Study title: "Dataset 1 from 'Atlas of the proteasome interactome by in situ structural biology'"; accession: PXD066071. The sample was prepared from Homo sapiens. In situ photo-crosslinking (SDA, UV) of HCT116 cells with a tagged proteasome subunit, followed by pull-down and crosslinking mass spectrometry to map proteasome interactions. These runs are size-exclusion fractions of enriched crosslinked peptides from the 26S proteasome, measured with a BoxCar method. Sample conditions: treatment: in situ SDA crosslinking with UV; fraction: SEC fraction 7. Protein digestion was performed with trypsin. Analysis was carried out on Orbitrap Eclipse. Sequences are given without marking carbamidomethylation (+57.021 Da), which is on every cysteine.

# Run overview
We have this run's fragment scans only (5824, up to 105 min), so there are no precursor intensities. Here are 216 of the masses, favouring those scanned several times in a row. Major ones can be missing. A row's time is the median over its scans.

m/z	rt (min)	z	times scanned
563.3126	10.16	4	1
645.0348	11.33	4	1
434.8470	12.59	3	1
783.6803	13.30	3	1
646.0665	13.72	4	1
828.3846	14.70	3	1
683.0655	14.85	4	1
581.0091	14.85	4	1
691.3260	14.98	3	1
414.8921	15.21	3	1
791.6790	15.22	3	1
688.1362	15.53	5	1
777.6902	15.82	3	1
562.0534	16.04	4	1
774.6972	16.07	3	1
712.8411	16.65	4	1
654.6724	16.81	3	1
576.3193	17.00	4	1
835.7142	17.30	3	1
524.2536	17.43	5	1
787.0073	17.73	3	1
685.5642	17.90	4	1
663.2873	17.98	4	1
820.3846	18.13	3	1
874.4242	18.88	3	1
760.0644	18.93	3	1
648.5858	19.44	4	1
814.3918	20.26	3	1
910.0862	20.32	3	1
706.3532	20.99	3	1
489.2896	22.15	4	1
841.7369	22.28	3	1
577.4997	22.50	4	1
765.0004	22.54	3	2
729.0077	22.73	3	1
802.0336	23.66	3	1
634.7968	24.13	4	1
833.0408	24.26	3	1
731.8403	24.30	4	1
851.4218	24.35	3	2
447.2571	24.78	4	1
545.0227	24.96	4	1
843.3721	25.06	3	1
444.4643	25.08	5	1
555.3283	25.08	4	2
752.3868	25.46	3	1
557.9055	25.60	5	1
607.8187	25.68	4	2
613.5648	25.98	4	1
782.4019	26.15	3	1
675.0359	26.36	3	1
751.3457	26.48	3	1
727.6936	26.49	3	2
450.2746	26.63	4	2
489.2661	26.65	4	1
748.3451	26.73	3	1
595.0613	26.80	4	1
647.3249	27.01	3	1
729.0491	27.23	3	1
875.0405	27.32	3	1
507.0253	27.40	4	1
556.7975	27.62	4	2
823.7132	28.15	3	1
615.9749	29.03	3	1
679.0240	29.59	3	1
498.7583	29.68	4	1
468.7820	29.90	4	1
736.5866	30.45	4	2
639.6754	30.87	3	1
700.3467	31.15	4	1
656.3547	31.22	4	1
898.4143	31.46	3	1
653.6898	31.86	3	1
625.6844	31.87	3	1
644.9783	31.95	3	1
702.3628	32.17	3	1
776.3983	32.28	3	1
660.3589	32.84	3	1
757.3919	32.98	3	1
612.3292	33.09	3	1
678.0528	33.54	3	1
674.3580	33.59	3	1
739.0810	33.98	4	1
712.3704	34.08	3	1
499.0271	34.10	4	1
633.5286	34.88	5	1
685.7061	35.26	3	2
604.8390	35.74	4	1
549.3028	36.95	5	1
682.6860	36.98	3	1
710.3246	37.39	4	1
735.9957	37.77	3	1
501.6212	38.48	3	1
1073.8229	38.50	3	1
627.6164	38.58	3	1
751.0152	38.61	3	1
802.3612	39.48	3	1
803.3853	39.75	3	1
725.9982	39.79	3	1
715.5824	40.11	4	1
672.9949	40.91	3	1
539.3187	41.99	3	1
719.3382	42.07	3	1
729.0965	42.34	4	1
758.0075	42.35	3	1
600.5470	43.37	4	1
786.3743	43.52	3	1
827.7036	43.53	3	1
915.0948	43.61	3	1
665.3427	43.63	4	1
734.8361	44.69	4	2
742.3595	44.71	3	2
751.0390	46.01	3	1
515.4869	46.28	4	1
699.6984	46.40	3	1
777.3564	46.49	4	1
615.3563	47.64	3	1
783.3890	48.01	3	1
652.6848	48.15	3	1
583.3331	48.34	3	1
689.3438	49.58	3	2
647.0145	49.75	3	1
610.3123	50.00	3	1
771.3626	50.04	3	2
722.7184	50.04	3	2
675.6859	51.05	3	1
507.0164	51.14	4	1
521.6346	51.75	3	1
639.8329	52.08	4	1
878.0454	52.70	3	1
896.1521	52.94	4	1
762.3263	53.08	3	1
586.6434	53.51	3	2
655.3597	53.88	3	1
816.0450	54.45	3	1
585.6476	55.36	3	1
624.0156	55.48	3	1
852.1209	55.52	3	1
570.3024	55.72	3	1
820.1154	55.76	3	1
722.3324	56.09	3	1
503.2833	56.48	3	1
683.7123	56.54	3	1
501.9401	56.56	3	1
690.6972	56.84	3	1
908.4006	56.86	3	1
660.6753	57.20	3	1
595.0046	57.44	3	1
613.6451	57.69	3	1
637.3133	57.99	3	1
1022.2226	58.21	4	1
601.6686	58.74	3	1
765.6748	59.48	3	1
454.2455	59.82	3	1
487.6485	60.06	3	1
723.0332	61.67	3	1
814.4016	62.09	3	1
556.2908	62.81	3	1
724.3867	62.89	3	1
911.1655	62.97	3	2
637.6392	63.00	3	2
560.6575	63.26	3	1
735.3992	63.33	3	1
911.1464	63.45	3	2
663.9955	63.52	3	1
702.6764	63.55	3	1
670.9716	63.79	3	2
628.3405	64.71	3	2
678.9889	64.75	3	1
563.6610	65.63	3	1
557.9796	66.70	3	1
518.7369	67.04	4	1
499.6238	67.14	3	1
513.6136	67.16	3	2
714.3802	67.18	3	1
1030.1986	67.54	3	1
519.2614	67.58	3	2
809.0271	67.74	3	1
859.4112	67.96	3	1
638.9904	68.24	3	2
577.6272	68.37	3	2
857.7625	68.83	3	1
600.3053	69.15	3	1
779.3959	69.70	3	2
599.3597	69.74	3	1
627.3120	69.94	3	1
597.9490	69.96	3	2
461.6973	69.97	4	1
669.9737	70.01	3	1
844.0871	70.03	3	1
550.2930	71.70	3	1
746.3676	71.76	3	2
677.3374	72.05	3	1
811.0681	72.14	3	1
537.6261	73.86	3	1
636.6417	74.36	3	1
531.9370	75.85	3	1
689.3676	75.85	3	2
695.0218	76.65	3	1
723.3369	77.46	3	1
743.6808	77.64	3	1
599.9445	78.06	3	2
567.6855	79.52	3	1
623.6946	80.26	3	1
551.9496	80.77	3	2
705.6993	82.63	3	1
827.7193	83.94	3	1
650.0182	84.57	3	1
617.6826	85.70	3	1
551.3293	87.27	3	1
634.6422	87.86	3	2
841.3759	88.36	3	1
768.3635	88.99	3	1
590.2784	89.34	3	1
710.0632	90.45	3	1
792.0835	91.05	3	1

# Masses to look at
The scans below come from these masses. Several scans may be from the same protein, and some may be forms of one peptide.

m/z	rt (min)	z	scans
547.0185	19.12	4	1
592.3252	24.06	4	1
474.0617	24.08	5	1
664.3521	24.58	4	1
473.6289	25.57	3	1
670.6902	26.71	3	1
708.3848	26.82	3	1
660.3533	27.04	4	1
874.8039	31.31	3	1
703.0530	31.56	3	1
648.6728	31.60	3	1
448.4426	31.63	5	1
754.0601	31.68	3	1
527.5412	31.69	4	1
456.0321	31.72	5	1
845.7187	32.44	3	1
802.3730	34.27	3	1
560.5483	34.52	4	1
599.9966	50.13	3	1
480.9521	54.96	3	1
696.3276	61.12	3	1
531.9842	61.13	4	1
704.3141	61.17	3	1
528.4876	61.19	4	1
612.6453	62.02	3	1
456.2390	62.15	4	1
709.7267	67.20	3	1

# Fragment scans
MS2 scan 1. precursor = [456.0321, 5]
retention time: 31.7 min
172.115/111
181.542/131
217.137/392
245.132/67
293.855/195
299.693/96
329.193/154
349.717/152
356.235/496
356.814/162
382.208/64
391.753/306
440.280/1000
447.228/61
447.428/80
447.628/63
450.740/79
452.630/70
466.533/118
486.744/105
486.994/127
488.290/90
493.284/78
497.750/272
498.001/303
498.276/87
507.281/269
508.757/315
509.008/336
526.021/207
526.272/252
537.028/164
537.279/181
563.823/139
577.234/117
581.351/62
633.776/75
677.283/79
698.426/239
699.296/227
Labelled peaks:
a2: 217.137
b2: 245.132
y8+++: 293.855
y5++: 299.693
y3: 329.193
y6++: 356.235
y7++: 391.753
y8++: 440.280
precursor-NH3^5: 452.630
y5-NH3: 581.351
b12++: 699.296
Plausible peptides:
  MIMATNRPDTLDPALLRPGR + a calcium ion in place of two protons (+37.947 Da) (site open) - 0.40

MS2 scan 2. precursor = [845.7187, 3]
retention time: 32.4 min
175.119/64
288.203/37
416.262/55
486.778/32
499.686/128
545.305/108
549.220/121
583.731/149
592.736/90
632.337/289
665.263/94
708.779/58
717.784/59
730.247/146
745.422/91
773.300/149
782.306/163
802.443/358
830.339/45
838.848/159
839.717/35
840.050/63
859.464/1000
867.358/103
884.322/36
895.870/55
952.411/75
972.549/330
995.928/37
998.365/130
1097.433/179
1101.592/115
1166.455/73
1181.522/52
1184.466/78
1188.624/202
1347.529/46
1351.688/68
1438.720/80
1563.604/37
Labelled peaks:
y1: 175.119
y2: 288.203
y3: 416.262
y9++: 486.778
b9++: 499.686
y4: 545.305
b10++: 549.220
b11-H2O++: 583.731
b11++: 592.736
y5: 632.337
b12-H2O++: 665.263
b13-H2O++: 708.779
b13++: 717.784
b6: 730.247
y6: 745.422
b14-H2O++: 773.300
b14++: 782.306
y7: 802.443
b15-NH3++: 830.339
b15++: 838.848
precursor-H2O+++: 839.717
precursor-NH3+++: 840.050
y8: 859.464
b16++: 867.358
b8: 884.322
b17++: 895.870
b18++: 952.411
y9: 972.549
b19++: 995.928
b9: 998.365
b10: 1097.433
y10: 1101.592
b11-H2O: 1166.455
b11: 1184.466
y11: 1188.624
b12: 1347.529
y12: 1351.688
y13: 1438.720
b14: 1563.604
Plausible peptides:
  NM(ox)SHEDPGNVSYSEIGGLSEQIR - 0.98

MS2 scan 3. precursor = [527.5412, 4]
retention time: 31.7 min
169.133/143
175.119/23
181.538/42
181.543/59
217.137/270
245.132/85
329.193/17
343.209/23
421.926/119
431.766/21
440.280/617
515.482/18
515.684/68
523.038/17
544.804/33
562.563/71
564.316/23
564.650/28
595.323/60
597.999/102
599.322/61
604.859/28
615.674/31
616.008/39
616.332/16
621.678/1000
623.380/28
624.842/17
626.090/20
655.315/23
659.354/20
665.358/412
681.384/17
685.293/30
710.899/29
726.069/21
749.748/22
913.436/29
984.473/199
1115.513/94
Labelled peaks:
y1: 175.119
a2: 217.137
b2: 245.132
y3: 329.193
y8-NH3++: 431.766
y8++: 440.280
precursor-H2O++++: 523.038
y15+++: 564.316
y15+++ isotope: 564.650
y16+++: 597.999
y11++: 604.859
y17+++: 621.678
y18+++: 665.358
y13++: 710.899
Plausible peptides:
  IMATNRPDTLDPALLRPGR - 0.98

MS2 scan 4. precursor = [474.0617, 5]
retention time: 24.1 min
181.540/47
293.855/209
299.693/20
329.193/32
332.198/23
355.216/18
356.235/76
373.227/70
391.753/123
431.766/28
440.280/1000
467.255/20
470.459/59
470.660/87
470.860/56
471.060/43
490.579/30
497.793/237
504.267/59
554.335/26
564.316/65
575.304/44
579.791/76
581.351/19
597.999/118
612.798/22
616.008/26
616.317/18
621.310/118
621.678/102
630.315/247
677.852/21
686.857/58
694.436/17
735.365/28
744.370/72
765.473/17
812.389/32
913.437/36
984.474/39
Against scan 3, the neutral mass is about 259.14 Da heavier. Recurring here: scan 3's y3, y8++, y15+++, y16+++ and y17+++. Shifted by that mass: that scan's b2 to 504.267 (b4 here).
Labelled peaks:
y8+++: 293.855
y5++: 299.693
y3: 329.193
y9+++: 332.198
b3-H2O: 355.216
y6++: 356.235
b3: 373.227
y7++: 391.753
y8-NH3++: 431.766
y8++: 440.280
precursor-H2O^5: 470.459
precursor-NH3^5: 470.660
precursor-NH3^5 isotope: 470.860
precursor-NH3^5 2nd isotope: 471.060
y9++: 497.793
b4: 504.267
y10++: 554.335
y15+++: 564.316
b5: 575.304
b10++: 579.791
y5-NH3: 581.351
y16+++: 597.999
b11-H2O++: 621.310
y17+++: 621.678
b11++: 630.315
b12-H2O++: 677.852
b12++: 686.857
y6-NH3: 694.436
b13-H2O++: 735.365
b13++: 744.370
y7-NH3: 765.473
Plausible peptides:
  KMIMATNRPDTLDPALLRPGR - 0.99

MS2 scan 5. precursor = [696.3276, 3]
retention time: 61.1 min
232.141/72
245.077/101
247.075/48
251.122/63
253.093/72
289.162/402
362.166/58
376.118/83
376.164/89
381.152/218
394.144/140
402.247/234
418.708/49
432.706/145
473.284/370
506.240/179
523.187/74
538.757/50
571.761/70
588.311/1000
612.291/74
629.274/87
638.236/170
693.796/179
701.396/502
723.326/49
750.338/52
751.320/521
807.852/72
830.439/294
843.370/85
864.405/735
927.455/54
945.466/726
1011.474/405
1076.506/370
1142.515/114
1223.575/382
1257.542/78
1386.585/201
Labelled peaks:
y2: 232.141
int. DE: 245.077
int. MD: 247.075
b2: 253.093
y3: 289.162
int. MDE: 376.118
b6++: 376.164
b3: 381.152
int. FMD: 394.144
y4: 402.247
b7++: 432.706
y5: 473.284
b8++: 506.240
int. FMDE: 523.187
y10++: 538.757
b9++: 571.761
y6: 588.311
y11++: 612.291
b10++: 629.274
b5: 638.236
b11++: 693.796
y7: 701.396
a6: 723.326
b12++: 750.338
b6: 751.320
b13++: 807.852
y8: 830.439
b14++: 843.370
b7: 864.405
y9-H2O: 927.455
y9: 945.466
b8: 1011.474
y10: 1076.506
b9: 1142.515
y11: 1223.575
b10: 1257.542
b11: 1386.585
Plausible peptides:
  DHQPCIIFMDEIDAIGGR - 0.99

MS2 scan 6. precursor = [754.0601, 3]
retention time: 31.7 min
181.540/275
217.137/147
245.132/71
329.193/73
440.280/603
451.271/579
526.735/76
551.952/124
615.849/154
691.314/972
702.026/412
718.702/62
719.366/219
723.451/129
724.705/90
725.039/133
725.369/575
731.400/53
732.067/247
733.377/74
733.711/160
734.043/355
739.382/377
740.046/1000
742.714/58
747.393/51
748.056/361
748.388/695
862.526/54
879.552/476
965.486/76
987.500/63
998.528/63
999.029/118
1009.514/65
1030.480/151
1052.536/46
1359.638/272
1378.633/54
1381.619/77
Labelled peaks:
a2: 217.137
b2: 245.132
y3: 329.193
y8++: 440.280
b9++: 526.735
b12++: 691.314
precursor-H2O+++: 748.056
precursor-NH3+++: 748.388
y8-NH3: 862.526
y8: 879.552
b12: 1381.619
Plausible peptides:
  MIMATNRPDTLDPALLRPGR with a sodium ion in place of a proton (+21.982 Da); the site is not settled - 0.40

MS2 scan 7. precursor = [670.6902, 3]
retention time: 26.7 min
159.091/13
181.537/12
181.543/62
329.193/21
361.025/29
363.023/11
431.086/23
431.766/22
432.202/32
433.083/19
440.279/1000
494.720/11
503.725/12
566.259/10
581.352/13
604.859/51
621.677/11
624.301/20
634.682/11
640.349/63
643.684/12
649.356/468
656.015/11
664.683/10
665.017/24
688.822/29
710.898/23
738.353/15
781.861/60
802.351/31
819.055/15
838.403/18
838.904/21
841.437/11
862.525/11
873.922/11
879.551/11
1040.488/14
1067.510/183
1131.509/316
Against scan 3, this peptide measures about 97.09 Da lighter. Shared peaks include scan 3's y3, y8++, y11++, y13++ and y17+++.
Labelled peaks:
y3: 329.193
y8-NH3++: 431.766
y8++: 440.279
b10++: 566.259
y5-NH3: 581.352
y11++: 604.859
y17+++: 621.677
precursor-CH4SO+++: 649.356
precursor-H2O+++: 664.683
precursor-NH3+++: 665.017
y13++: 710.898
b7-CH4SO: 738.353
b7: 802.351
b15++: 841.437
y8-NH3: 862.525
y8: 879.551
b10-CH4SO: 1067.510
b10: 1131.509
Plausible peptides:
  M(ox)ATNRPDTLDPALLRPGR - 0.60

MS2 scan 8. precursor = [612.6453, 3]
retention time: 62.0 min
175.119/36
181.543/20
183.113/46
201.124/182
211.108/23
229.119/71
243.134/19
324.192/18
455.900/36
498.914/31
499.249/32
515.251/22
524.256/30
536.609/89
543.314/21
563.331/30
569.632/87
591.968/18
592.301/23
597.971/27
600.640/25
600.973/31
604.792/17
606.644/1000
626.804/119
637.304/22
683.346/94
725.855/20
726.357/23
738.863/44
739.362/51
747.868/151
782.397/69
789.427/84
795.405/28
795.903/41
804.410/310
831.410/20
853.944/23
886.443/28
Labelled peaks: no ion series assigned
Plausible peptides: unassigned

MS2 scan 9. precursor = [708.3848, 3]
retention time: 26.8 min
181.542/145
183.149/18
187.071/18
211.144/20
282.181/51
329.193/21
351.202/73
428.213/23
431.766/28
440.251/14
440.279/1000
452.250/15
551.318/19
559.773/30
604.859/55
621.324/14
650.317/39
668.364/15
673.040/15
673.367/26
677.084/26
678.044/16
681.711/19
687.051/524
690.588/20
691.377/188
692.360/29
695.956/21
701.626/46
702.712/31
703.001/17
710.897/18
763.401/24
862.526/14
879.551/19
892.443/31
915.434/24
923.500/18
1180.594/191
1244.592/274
Compared with scan 3, this peptide measures about 16.00 Da heavier. Recurring here: that scan's y3, y8++, y11++ and y13++.
Labelled peaks:
int. PAL: 282.181
y3: 329.193
y8-NH3++: 431.766
y8++: 440.279
y11++: 604.859
precursor-CH4SO+++: 687.051
precursor-NH3+++: 702.712
y13++: 710.897
y8-NH3: 862.526
y8: 879.551
b8: 915.434
y17-NH3++: 923.500
b11-CH4SO: 1180.594
b11: 1244.592
Plausible peptides:
  IM(ox)ATNRPDTLDPALLRPGR - 0.90

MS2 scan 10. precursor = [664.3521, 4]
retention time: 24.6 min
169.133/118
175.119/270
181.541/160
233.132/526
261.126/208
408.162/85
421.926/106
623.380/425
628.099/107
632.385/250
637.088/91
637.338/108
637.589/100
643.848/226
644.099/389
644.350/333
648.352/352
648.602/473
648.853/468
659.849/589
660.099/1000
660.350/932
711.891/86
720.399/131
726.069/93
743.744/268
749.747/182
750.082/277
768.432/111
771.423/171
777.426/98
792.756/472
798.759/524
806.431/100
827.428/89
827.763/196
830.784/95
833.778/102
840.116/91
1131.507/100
Labelled peaks:
y1: 175.119
a2: 233.132
b2: 261.126
b3: 408.162
y11+++: 421.926
y11-H2O++: 623.380
y11++: 632.385
precursor-CH4SO++++: 648.352
precursor-CH4SO++++ isotope: 648.602
precursor-CH4SO++++ 2nd isotope: 648.853
precursor-H2O++++: 659.849
precursor-NH3++++: 660.099
precursor-NH3++++ isotope: 660.350
y19+++: 726.069
y20+++: 749.747
y20+++ isotope: 750.082
y21+++: 798.759
b22+++: 827.428
b22+++ isotope: 827.763
Plausible peptides:
  M(ox)IM(ox)ATNRPDTLDPALLRPGRLDR - 0.60

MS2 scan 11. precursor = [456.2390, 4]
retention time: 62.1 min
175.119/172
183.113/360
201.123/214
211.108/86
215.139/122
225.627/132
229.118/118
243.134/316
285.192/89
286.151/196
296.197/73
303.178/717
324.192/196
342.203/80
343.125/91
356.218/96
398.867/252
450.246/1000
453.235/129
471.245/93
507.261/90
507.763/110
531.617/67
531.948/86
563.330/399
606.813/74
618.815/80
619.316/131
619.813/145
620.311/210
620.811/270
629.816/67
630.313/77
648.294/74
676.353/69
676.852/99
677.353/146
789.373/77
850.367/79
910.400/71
Labelled peaks:
y1: 175.119
a2: 201.123
b2-H2O: 211.108
int. LT: 215.139
y3++: 225.627
b2: 229.118
int. IE: 243.134
y2-NH3: 286.151
y2: 303.178
b3-H2O: 324.192
b3: 342.203
int. IEL: 356.218
y3: 450.246
b4-H2O: 453.235
b4: 471.245
y4: 563.330
y10++: 619.813
y10++ isotope: 620.311
y10++ 2nd isotope: 620.811
y11++: 676.353
y11++ isotope: 676.852
y11++ 2nd isotope: 677.353
y7-NH3: 910.400
Plausible peptides:
  EVIELPLTNPELFQR with an aluminium ion in place of three protons (+23.958 Da) (unlocalised) - 0.90

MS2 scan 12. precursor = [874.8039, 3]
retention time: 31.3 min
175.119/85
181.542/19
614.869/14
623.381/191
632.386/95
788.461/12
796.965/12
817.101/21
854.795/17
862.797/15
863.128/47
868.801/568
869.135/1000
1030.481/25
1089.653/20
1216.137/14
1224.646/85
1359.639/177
Labelled peaks:
y1: 175.119
y11-H2O++: 623.381
y11++: 632.386
y14++: 796.965
precursor-H2O+++: 868.801
precursor-NH3+++: 869.135
b9: 1030.481
b22-NH3++: 1216.137
b22++: 1224.646
b12: 1359.639
Plausible peptides:
  MIMATNRPDTLDPALLRPGRLDR - 0.60

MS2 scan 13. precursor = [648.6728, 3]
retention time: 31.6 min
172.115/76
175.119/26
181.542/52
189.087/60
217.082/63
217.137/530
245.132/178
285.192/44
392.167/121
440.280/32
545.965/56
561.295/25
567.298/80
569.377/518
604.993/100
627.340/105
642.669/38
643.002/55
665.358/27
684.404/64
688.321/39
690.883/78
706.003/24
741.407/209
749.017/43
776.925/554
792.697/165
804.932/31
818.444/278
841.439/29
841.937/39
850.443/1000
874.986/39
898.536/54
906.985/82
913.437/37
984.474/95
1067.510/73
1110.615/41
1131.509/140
Labelled peaks:
y1: 175.119
int. DT-CO: 189.087
int. DT: 217.082
a2: 217.137
b2: 245.132
y5++: 285.192
b3: 392.167
y15+++: 567.298
y5: 569.377
y16+++: 604.993
precursor-CH4SO+++: 627.340
precursor-H2O+++: 642.669
precursor-NH3+++: 643.002
y6: 684.404
b12++: 688.321
y12++: 690.883
y13++: 741.407
y14++: 776.925
y15-CH4SO++: 818.444
y15-H2O++: 841.439
y15-NH3++: 841.937
y15++: 850.443
y16-CH4SO++: 874.986
y8: 898.536
y16++: 906.985
b8-H2O: 913.437
y10: 1110.615
Plausible peptides:
  MIM(ox)ATNRPDTLDPALLR - 0.99

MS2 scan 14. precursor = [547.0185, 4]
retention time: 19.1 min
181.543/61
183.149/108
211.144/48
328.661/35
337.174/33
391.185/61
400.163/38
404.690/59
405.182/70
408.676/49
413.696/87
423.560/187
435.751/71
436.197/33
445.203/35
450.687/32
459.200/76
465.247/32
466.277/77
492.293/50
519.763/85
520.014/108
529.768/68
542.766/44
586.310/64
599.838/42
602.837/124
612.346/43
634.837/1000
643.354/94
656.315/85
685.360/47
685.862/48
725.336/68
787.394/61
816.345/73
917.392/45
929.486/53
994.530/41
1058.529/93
Labelled peaks:
int. PI-CO: 183.149
int. PI: 211.144
b6++: 328.661
b7-NH3++: 400.163
int. GM(ox)LS: 405.182
b7++: 408.676
y11+++: 423.560
b8-NH3++: 450.687
b8++: 459.200
y8++: 465.247
y9++: 529.768
precursor-NH3++++: 542.766
y10++: 586.310
y11-CH4SO++: 602.837
y5: 612.346
y11++: 634.837
b6: 656.315
y12++: 685.360
y12++ isotope: 685.862
b7: 816.345
b8: 917.392
y8: 929.486
y9-CH4SO: 994.530
y9: 1058.529
Plausible peptides:
  VAHSFNCTPIEGM(ox)LSHQLK - 0.90

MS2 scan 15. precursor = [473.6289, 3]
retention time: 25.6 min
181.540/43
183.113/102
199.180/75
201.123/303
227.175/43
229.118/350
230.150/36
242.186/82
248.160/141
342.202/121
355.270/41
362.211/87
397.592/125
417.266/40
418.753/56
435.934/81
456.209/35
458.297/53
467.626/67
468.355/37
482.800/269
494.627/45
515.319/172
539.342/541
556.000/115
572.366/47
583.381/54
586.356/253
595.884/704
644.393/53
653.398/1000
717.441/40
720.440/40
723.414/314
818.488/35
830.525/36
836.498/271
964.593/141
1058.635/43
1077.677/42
Labelled peaks:
int. IL-CO: 199.180
a2: 201.123
int. IL: 227.175
b2: 229.118
y2-H2O: 230.150
int. LK: 242.186
y2: 248.160
b3: 342.202
int. ILK: 355.270
y7++: 362.211
y11+++: 397.592
b7++: 417.266
y8++: 418.753
y12+++: 435.934
y4: 458.297
precursor-H2O+++: 467.626
int. ILKI: 468.355
y9++: 482.800
y5: 515.319
y10++: 539.342
b5: 583.381
y6: 586.356
y11++: 595.884
y12-H2O++: 644.393
y12++: 653.398
y7: 723.414
y8-H2O: 818.488
y8: 836.498
y9: 964.593
b10: 1058.635
y10: 1077.677
Plausible peptides:
  LDILKIHAGPITK - 0.99

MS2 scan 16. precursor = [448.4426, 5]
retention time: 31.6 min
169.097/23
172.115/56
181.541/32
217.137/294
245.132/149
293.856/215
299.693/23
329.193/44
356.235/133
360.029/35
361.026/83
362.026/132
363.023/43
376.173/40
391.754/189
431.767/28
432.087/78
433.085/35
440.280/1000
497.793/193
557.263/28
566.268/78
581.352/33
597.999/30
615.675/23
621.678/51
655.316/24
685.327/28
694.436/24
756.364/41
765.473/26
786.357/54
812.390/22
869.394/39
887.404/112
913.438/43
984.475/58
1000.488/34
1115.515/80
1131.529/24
Compared with scan 4, the neutral mass is about 128.10 Da lighter. Shared peaks include scan 4's y5++, y6++, y7++, y8++, y8+++, y9++, y16+++ and y17+++. Moved by the same mass, divided by the ion's charge: that scan's b3 to 245.132 (b2 here), b4 to 376.173 (b3 here), b11++ to 566.268 (b10++ here).
Labelled peaks:
int. PA: 169.097
a2: 217.137
b2: 245.132
y8+++: 293.856
y5++: 299.693
y3: 329.193
y6++: 356.235
b3: 376.173
y7++: 391.754
y8-NH3++: 431.767
y8++: 440.280
y9++: 497.793
b10-H2O++: 557.263
b10++: 566.268
y5-NH3: 581.352
y16+++: 597.999
y17+++: 621.678
y6-NH3: 694.436
y7-NH3: 765.473
b15-NH3++: 812.390
b10: 1131.529
Plausible peptides:
  MIMATNRPDTLDPALLRPGR - 0.99

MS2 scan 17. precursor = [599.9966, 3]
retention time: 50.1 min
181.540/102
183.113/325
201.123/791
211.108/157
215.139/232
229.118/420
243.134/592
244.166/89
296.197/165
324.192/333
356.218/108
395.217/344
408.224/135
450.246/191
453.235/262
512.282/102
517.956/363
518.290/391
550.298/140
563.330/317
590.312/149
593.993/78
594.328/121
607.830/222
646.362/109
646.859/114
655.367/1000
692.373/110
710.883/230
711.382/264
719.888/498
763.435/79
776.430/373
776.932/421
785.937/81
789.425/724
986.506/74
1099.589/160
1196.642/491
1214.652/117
Compared with scan 11, this peptide measures about 23.96 Da lighter. Recurring here: scan 11's b2, y3 and y4. Moved by the same mass, divided by the ion's charge: that scan's y10++ to 607.830.
Labelled peaks:
a2: 201.123
b2-H2O: 211.108
int. LT: 215.139
b2: 229.118
int. IE: 243.134
b3-H2O: 324.192
int. IEL: 356.218
y6++: 395.217
y3: 450.246
b4-H2O: 453.235
y9-H2O++: 550.298
y4: 563.330
precursor-H2O+++: 593.993
precursor-H2O+++ isotope: 594.328
y10++: 607.830
y11-H2O++: 655.367
y5: 692.373
y12-H2O++: 719.888
y13-H2O++: 776.430
y13-H2O++ isotope: 776.932
y6: 789.425
y8-H2O: 986.506
y9-H2O: 1099.589
y10-H2O: 1196.642
y10: 1214.652
Plausible peptides:
  EVIELPLTNPELFQR - 0.90

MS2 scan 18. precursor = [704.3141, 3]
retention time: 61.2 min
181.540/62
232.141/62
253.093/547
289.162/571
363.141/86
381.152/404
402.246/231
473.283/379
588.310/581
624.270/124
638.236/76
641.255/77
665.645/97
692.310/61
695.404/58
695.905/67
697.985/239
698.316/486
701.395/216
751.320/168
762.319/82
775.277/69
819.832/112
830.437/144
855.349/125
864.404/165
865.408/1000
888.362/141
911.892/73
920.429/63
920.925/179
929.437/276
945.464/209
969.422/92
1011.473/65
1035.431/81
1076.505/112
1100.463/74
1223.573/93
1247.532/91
Against scan 5, this peptide measures about 23.96 Da heavier. Shared peaks include that scan's b8, y2, y3, y4, y5, y6, y7 and y8. Shifted by that mass, divided by the ion's charge: that scan's b10++ to 641.255, b12++ to 762.319, b13++ to 819.832, b14++ to 855.349, y9 to 969.422.
Labelled peaks:
y2: 232.141
b2: 253.093
y3: 289.162
b3-H2O: 363.141
b3: 381.152
y4: 402.246
y5: 473.283
y6: 588.310
y11++: 624.270
b5: 638.236
b10++: 641.255
precursor-H2O+++: 698.316
y7: 701.395
b6: 751.320
b12++: 762.319
b13++: 819.832
y8: 830.437
b14++: 855.349
b7: 864.404
b15++: 911.892
y16-H2O++: 920.925
y9: 969.422
b8: 1011.473
y10: 1100.463
y11: 1247.532
Plausible peptides:
  DHQPCIIFMDEIDAIGGR and an aluminium ion in place of three protons (+23.958 Da), position not fixed by the fragments - 0.90

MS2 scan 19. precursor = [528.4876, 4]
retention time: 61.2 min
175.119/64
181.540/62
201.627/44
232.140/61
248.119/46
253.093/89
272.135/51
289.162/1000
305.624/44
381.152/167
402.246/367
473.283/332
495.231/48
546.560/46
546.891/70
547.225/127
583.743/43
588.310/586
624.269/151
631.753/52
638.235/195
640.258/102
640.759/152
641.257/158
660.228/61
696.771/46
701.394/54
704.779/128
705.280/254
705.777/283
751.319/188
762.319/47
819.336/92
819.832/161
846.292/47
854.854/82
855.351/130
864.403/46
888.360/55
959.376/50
The same neutral mass as scan 18, at another charge and at about the same time. Shared peaks include that scan's b14++, y2, y3, y4, y5, y6, y7 and y11++.
Labelled peaks:
y1: 175.119
y4++: 201.627
y2: 232.140
b2: 253.093
y3-NH3: 272.135
y3: 289.162
b3: 381.152
y4: 402.246
y5: 473.283
y6: 588.310
y11++: 624.269
b5: 638.235
b10++: 641.257
b11-H2O++: 696.771
y7: 701.394
b11++: 705.777
b6: 751.319
b12++: 762.319
b13++: 819.832
b14++: 855.351
b7: 864.403
Plausible peptides:
  DHQPCIIFMDEIDAIGGR plus an aluminium ion in place of three protons (+23.958 Da), site not determined - 0.90

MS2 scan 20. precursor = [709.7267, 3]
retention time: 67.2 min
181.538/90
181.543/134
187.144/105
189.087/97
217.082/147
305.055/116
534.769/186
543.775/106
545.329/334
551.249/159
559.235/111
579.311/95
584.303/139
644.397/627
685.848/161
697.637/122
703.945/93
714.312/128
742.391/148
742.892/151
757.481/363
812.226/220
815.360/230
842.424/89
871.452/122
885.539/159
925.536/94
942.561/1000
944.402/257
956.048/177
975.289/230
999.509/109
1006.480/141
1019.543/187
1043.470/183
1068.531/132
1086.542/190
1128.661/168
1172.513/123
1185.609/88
Labelled peaks:
a2: 189.087
b2: 217.082
b10-H2O++: 534.769
b10++: 543.775
y5: 545.329
b5: 559.235
b11-H2O++: 584.303
y6: 644.397
b13++: 685.848
b14++: 742.391
b14++ isotope: 742.892
y7: 757.481
b8: 871.452
y8: 885.539
y9-NH3: 925.536
y9: 942.561
y18++: 956.048
b9: 999.509
b10-H2O: 1068.531
b10: 1086.542
y11: 1128.661
b11: 1185.609
Plausible peptides:
  SENDLKALQSVGQIVGEVLK - 0.99

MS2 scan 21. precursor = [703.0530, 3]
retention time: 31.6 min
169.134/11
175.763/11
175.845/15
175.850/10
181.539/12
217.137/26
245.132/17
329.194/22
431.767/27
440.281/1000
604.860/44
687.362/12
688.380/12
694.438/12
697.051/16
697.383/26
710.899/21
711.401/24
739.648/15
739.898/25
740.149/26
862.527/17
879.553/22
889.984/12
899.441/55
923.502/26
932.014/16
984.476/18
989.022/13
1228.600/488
Same neutral mass as scan 3, at another charge and at about the same time. Recurring here: that scan's b2, y3, y8++, y11++ and y13++.
Labelled peaks:
a2: 217.137
b2: 245.132
y3: 329.194
y8-NH3++: 431.767
y8++: 440.281
y11++: 604.860
b6: 687.362
y6-NH3: 694.438
precursor-H2O+++: 697.051
precursor-NH3+++: 697.383
y13++: 710.899
y13++ isotope: 711.401
y8-NH3: 862.527
y8: 879.553
b16++: 889.984
b8: 899.441
y17-NH3++: 923.502
y17++: 932.014
y18-NH3++: 989.022
b11: 1228.600
Plausible peptides:
  IMATNRPDTLDPALLRPGR - 0.90

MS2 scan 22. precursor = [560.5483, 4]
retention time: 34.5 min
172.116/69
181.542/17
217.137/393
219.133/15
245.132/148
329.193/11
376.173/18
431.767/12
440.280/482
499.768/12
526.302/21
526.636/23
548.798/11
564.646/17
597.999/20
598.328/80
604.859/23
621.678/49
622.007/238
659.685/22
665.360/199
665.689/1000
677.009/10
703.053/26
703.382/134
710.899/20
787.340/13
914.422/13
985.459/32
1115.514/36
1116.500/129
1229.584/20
Compared with scan 16, the neutral mass is about 0.99 Da heavier. The peaks in common include scan 16's b2, b3, y3 and y8++. Shifted by that mass, divided by the ion's charge: that scan's y16+++ to 598.328, y17+++ to 622.007.
Labelled peaks:
a2: 217.137
b2: 245.132
y3: 329.193
b3: 376.173
y8-NH3++: 431.767
y8++: 440.280
y14+++: 526.302
y14+++ isotope: 526.636
y15+++: 564.646
y16+++: 598.328
y11++: 604.859
y17+++: 622.007
y18+++: 665.689
y19+++: 703.382
y13++: 710.899
Plausible peptides:
  MIMATN(deam)RPDTLDPALLRPGR - 0.90

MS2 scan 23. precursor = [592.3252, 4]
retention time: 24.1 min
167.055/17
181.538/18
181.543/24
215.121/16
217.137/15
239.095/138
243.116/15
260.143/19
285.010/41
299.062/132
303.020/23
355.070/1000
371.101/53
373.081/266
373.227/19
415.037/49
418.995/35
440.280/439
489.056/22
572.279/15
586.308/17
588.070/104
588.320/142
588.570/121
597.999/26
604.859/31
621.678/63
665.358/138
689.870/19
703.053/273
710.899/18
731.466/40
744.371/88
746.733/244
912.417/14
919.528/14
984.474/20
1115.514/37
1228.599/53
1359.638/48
The same neutral mass as scan 4, in a different charge state and at about the same time. The peaks in common include that scan's b3, b13++, y8++, y16+++ and y17+++.
Labelled peaks:
b2-NH3: 243.116
b2: 260.143
b3: 373.227
y8++: 440.280
precursor-NH3++++: 588.070
precursor-NH3++++ isotope: 588.320
precursor-NH3++++ 2nd isotope: 588.570
y16+++: 597.999
y11++: 604.859
y17+++: 621.678
y18+++: 665.358
y19+++: 703.053
y13++: 710.899
b13++: 744.371
y20+++: 746.733
Plausible peptides:
  KMIMATNRPDTLDPALLRPGR - 0.90

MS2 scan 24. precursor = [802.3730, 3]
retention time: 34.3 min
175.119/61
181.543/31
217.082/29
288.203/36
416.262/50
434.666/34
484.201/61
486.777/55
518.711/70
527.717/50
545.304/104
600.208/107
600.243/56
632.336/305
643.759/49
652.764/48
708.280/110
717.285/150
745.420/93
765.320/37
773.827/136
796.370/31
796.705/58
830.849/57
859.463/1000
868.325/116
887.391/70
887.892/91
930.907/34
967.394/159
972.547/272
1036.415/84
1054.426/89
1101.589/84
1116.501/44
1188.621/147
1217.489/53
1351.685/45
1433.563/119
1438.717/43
Compared with scan 2, this peptide measures about 130.04 Da lighter. Shared peaks include that scan's y6, y8, y9, y9++, y10, y11, y12 and y13. Shifted by that mass, divided by the ion's charge: scan 2's b6 to 600.208 (b5 here), b9 to 868.325 (b8 here), b9++ to 434.666 (b8++ here), b10 to 967.394 (b9 here), b10++ to 484.201 (b9++ here).
Labelled peaks:
y1: 175.119
int. SE: 217.082
y2: 288.203
y3: 416.262
b8++: 434.666
b9++: 484.201
y9++: 486.777
b10-H2O++: 518.711
b10++: 527.717
y4: 545.304
b5: 600.208
b11-H2O++: 600.243
y5: 632.336
b12-H2O++: 643.759
b12++: 652.764
b13-H2O++: 708.280
b13++: 717.285
y6: 745.420
b14-NH3++: 765.320
b14++: 773.827
precursor-H2O+++: 796.370
precursor-NH3+++: 796.705
b16++: 830.849
y8: 859.463
b8: 868.325
b17++: 887.391
b17++ isotope: 887.892
b18++: 930.907
b9: 967.394
y9: 972.547
b10-H2O: 1036.415
b10: 1054.426
y10: 1101.589
y11: 1188.621
b11: 1217.489
y12: 1351.685
b13: 1433.563
y13: 1438.717
Plausible peptides:
  MSHEDPGNVSYSEIGGLSEQIR - 0.99

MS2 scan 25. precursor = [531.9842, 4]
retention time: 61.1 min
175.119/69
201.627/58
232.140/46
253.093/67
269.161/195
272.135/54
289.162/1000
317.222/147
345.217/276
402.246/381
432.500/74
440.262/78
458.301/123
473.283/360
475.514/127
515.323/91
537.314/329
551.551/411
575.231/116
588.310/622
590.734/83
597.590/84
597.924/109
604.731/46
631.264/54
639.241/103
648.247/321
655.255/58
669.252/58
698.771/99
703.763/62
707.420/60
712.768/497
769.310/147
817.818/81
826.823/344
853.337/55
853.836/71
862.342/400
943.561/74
Against scan 5, the neutral mass is about 37.95 Da heavier. The peaks in common include that scan's b2, y2, y3, y4, y5 and y6. Moved by the same mass, divided by the ion's charge: scan 5's b10++ to 648.247, b11++ to 712.768, b12++ to 769.310, b13++ to 826.823, b14++ to 862.342.
Labelled peaks:
y1: 175.119
y4++: 201.627
y2: 232.140
b2: 253.093
y3-NH3: 272.135
y3: 289.162
y4: 402.246
y5: 473.283
y6: 588.310
y11++: 631.264
b10-H2O++: 639.241
b10++: 648.247
b11-H2O++: 703.763
b11++: 712.768
b12++: 769.310
b13-H2O++: 817.818
b13++: 826.823
b14-H2O++: 853.337
b14-NH3++: 853.836
b14++: 862.342
Plausible peptides:
  DHQPCIIFMDEIDAIGGR with a calcium ion in place of two protons (+37.947 Da) (unlocalised) - 0.90

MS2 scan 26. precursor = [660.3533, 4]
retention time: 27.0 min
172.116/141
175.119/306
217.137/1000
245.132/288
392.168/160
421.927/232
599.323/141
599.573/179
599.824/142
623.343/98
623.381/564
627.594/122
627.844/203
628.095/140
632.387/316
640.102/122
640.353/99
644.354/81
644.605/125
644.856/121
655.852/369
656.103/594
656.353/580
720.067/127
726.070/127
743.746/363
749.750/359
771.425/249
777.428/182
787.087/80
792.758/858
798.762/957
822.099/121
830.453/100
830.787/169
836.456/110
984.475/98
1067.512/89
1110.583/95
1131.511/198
Relative to scan 13, the neutral mass is about 694.39 Da heavier. Shared peaks include scan 13's b2, b3 and y1. Moved by the same mass, divided by the ion's charge: scan 13's y5++ to 632.387 (y11++ here), y15+++ to 798.762 (y21+++ here), y16+++ to 836.456 (y22+++ here).
Labelled peaks:
y1: 175.119
a2: 217.137
b2: 245.132
b3: 392.168
y11+++: 421.927
y5-NH3: 599.323
y11-H2O++: 623.381
y22++++: 627.594
y22++++ isotope: 627.844
y22++++ 2nd isotope: 628.095
y11++: 632.387
precursor-CH4SO++++: 644.354
precursor-CH4SO++++ isotope: 644.605
precursor-CH4SO++++ 2nd isotope: 644.856
precursor-H2O++++: 655.852
precursor-NH3++++: 656.103
precursor-NH3++++ isotope: 656.353
y19+++: 726.070
y20+++: 749.750
y21+++: 798.762
b22+++: 822.099
y22+++: 836.456
Plausible peptides:
  MIM(ox)ATNRPDTLDPALLRPGRLDR - 0.85

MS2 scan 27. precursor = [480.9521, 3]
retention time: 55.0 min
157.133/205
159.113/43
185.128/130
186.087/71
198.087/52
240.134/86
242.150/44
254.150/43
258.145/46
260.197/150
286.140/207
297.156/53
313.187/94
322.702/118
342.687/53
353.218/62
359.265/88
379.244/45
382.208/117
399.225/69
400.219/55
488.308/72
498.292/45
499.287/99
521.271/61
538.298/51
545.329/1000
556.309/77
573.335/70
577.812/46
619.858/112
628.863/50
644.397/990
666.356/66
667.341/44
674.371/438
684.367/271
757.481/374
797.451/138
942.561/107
Against scan 20, the neutral mass is about 686.32 Da lighter. Shared peaks include that scan's y5, y6, y7 and y9. Moved by the same mass: that scan's b8 to 185.128 (b2 here), b9 to 313.187 (b3 here), b10 to 400.219 (b4 here), b11 to 499.287 (b5 here).
Labelled peaks:
a2: 157.133
b2: 185.128
int. GQ: 186.087
int. LQ: 242.150
y2: 260.197
int. VGE: 286.140
b3: 313.187
y6++: 322.702
y3: 359.265
y7++: 379.244
b4-H2O: 382.208
int. IVGE: 399.225
b4: 400.219
y4: 488.308
b5: 499.287
b6-H2O: 538.298
y5: 545.329
b6: 556.309
y12-H2O++: 619.858
y12++: 628.863
y6: 644.397
b7-H2O: 666.356
b7-NH3: 667.341
b7: 684.367
y7: 757.481
b8: 797.451
y9: 942.561
Plausible peptides:
  ALQSVGQIVGEVLK - 0.99

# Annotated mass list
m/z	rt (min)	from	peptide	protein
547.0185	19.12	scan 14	VAHSFNCTPIEGM(ox)LSHQLK	PA2G4
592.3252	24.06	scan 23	KMIMATNRPDTLDPALLRPGR	PSMC6
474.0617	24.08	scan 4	KMIMATNRPDTLDPALLRPGR	PSMC6
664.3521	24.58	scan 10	M(ox)IM(ox)ATNRPDTLDPALLRPGRLDR (uncertain)	PSMC6, if the peptide is right
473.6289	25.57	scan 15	LDILKIHAGPITK	PSMC6
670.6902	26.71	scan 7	M(ox)ATNRPDTLDPALLRPGR (uncertain)	PSMC6, if the peptide is right
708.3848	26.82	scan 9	IM(ox)ATNRPDTLDPALLRPGR	PSMC6
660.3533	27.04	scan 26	MIM(ox)ATNRPDTLDPALLRPGRLDR	PSMC6
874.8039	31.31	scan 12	MIMATNRPDTLDPALLRPGRLDR (uncertain)	PSMC6, if the peptide is right
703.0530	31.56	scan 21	IMATNRPDTLDPALLRPGR	PSMC6
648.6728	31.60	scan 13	MIM(ox)ATNRPDTLDPALLR	PSMC6
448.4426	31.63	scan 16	MIMATNRPDTLDPALLRPGR	PSMC6
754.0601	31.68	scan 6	MIMATNRPDTLDPALLRPGR plus a sodium ion in place of a proton (+21.982 Da), site not determined (only a guess)	PSMC6, if the peptide is right
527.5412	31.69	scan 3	IMATNRPDTLDPALLRPGR	PSMC6
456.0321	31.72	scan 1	MIMATNRPDTLDPALLRPGR, carrying a calcium ion in place of two protons (+37.947 Da) at an undetermined site (only a guess)	PSMC6, if the peptide is right
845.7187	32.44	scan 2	NM(ox)SHEDPGNVSYSEIGGLSEQIR	PSMC6
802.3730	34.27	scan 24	MSHEDPGNVSYSEIGGLSEQIR	PSMC6
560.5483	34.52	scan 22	MIMATN(deam)RPDTLDPALLRPGR	PSMC6
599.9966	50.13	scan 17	EVIELPLTNPELFQR	PSMC6
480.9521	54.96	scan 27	ALQSVGQIVGEVLK	PSMC6
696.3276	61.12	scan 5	DHQPCIIFMDEIDAIGGR	PSMC6
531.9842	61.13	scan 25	DHQPCIIFMDEIDAIGGR plus a calcium ion in place of two protons (+37.947 Da), site not determined	PSMC6
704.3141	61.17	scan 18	DHQPCIIFMDEIDAIGGR plus an aluminium ion in place of three protons (+23.958 Da), site not determined	PSMC6
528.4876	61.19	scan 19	DHQPCIIFMDEIDAIGGR + an aluminium ion in place of three protons (+23.958 Da) (site open)	PSMC6
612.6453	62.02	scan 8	unlabelled	-
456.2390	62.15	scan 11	EVIELPLTNPELFQR with an aluminium ion in place of three protons (+23.958 Da); the site is not settled	PSMC6
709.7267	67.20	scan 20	SENDLKALQSVGQIVGEVLK	PSMC6

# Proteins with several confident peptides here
- Scans 2, 3, 4, 5, 9, 11, 13, 15, 16, 17, 18, 19, 20, 21, 22, 23, 24, 25, 26 and 27: 12 peptides of 26S proteasome regulatory subunit 10B (PSMC6, P62333). These scans cover residues 43-62, 121-143, 147-161, 224-241, 274-297 and 310-322 of its 389 residues. Scans 1, 6, 7, 10 and 12 may belong here too.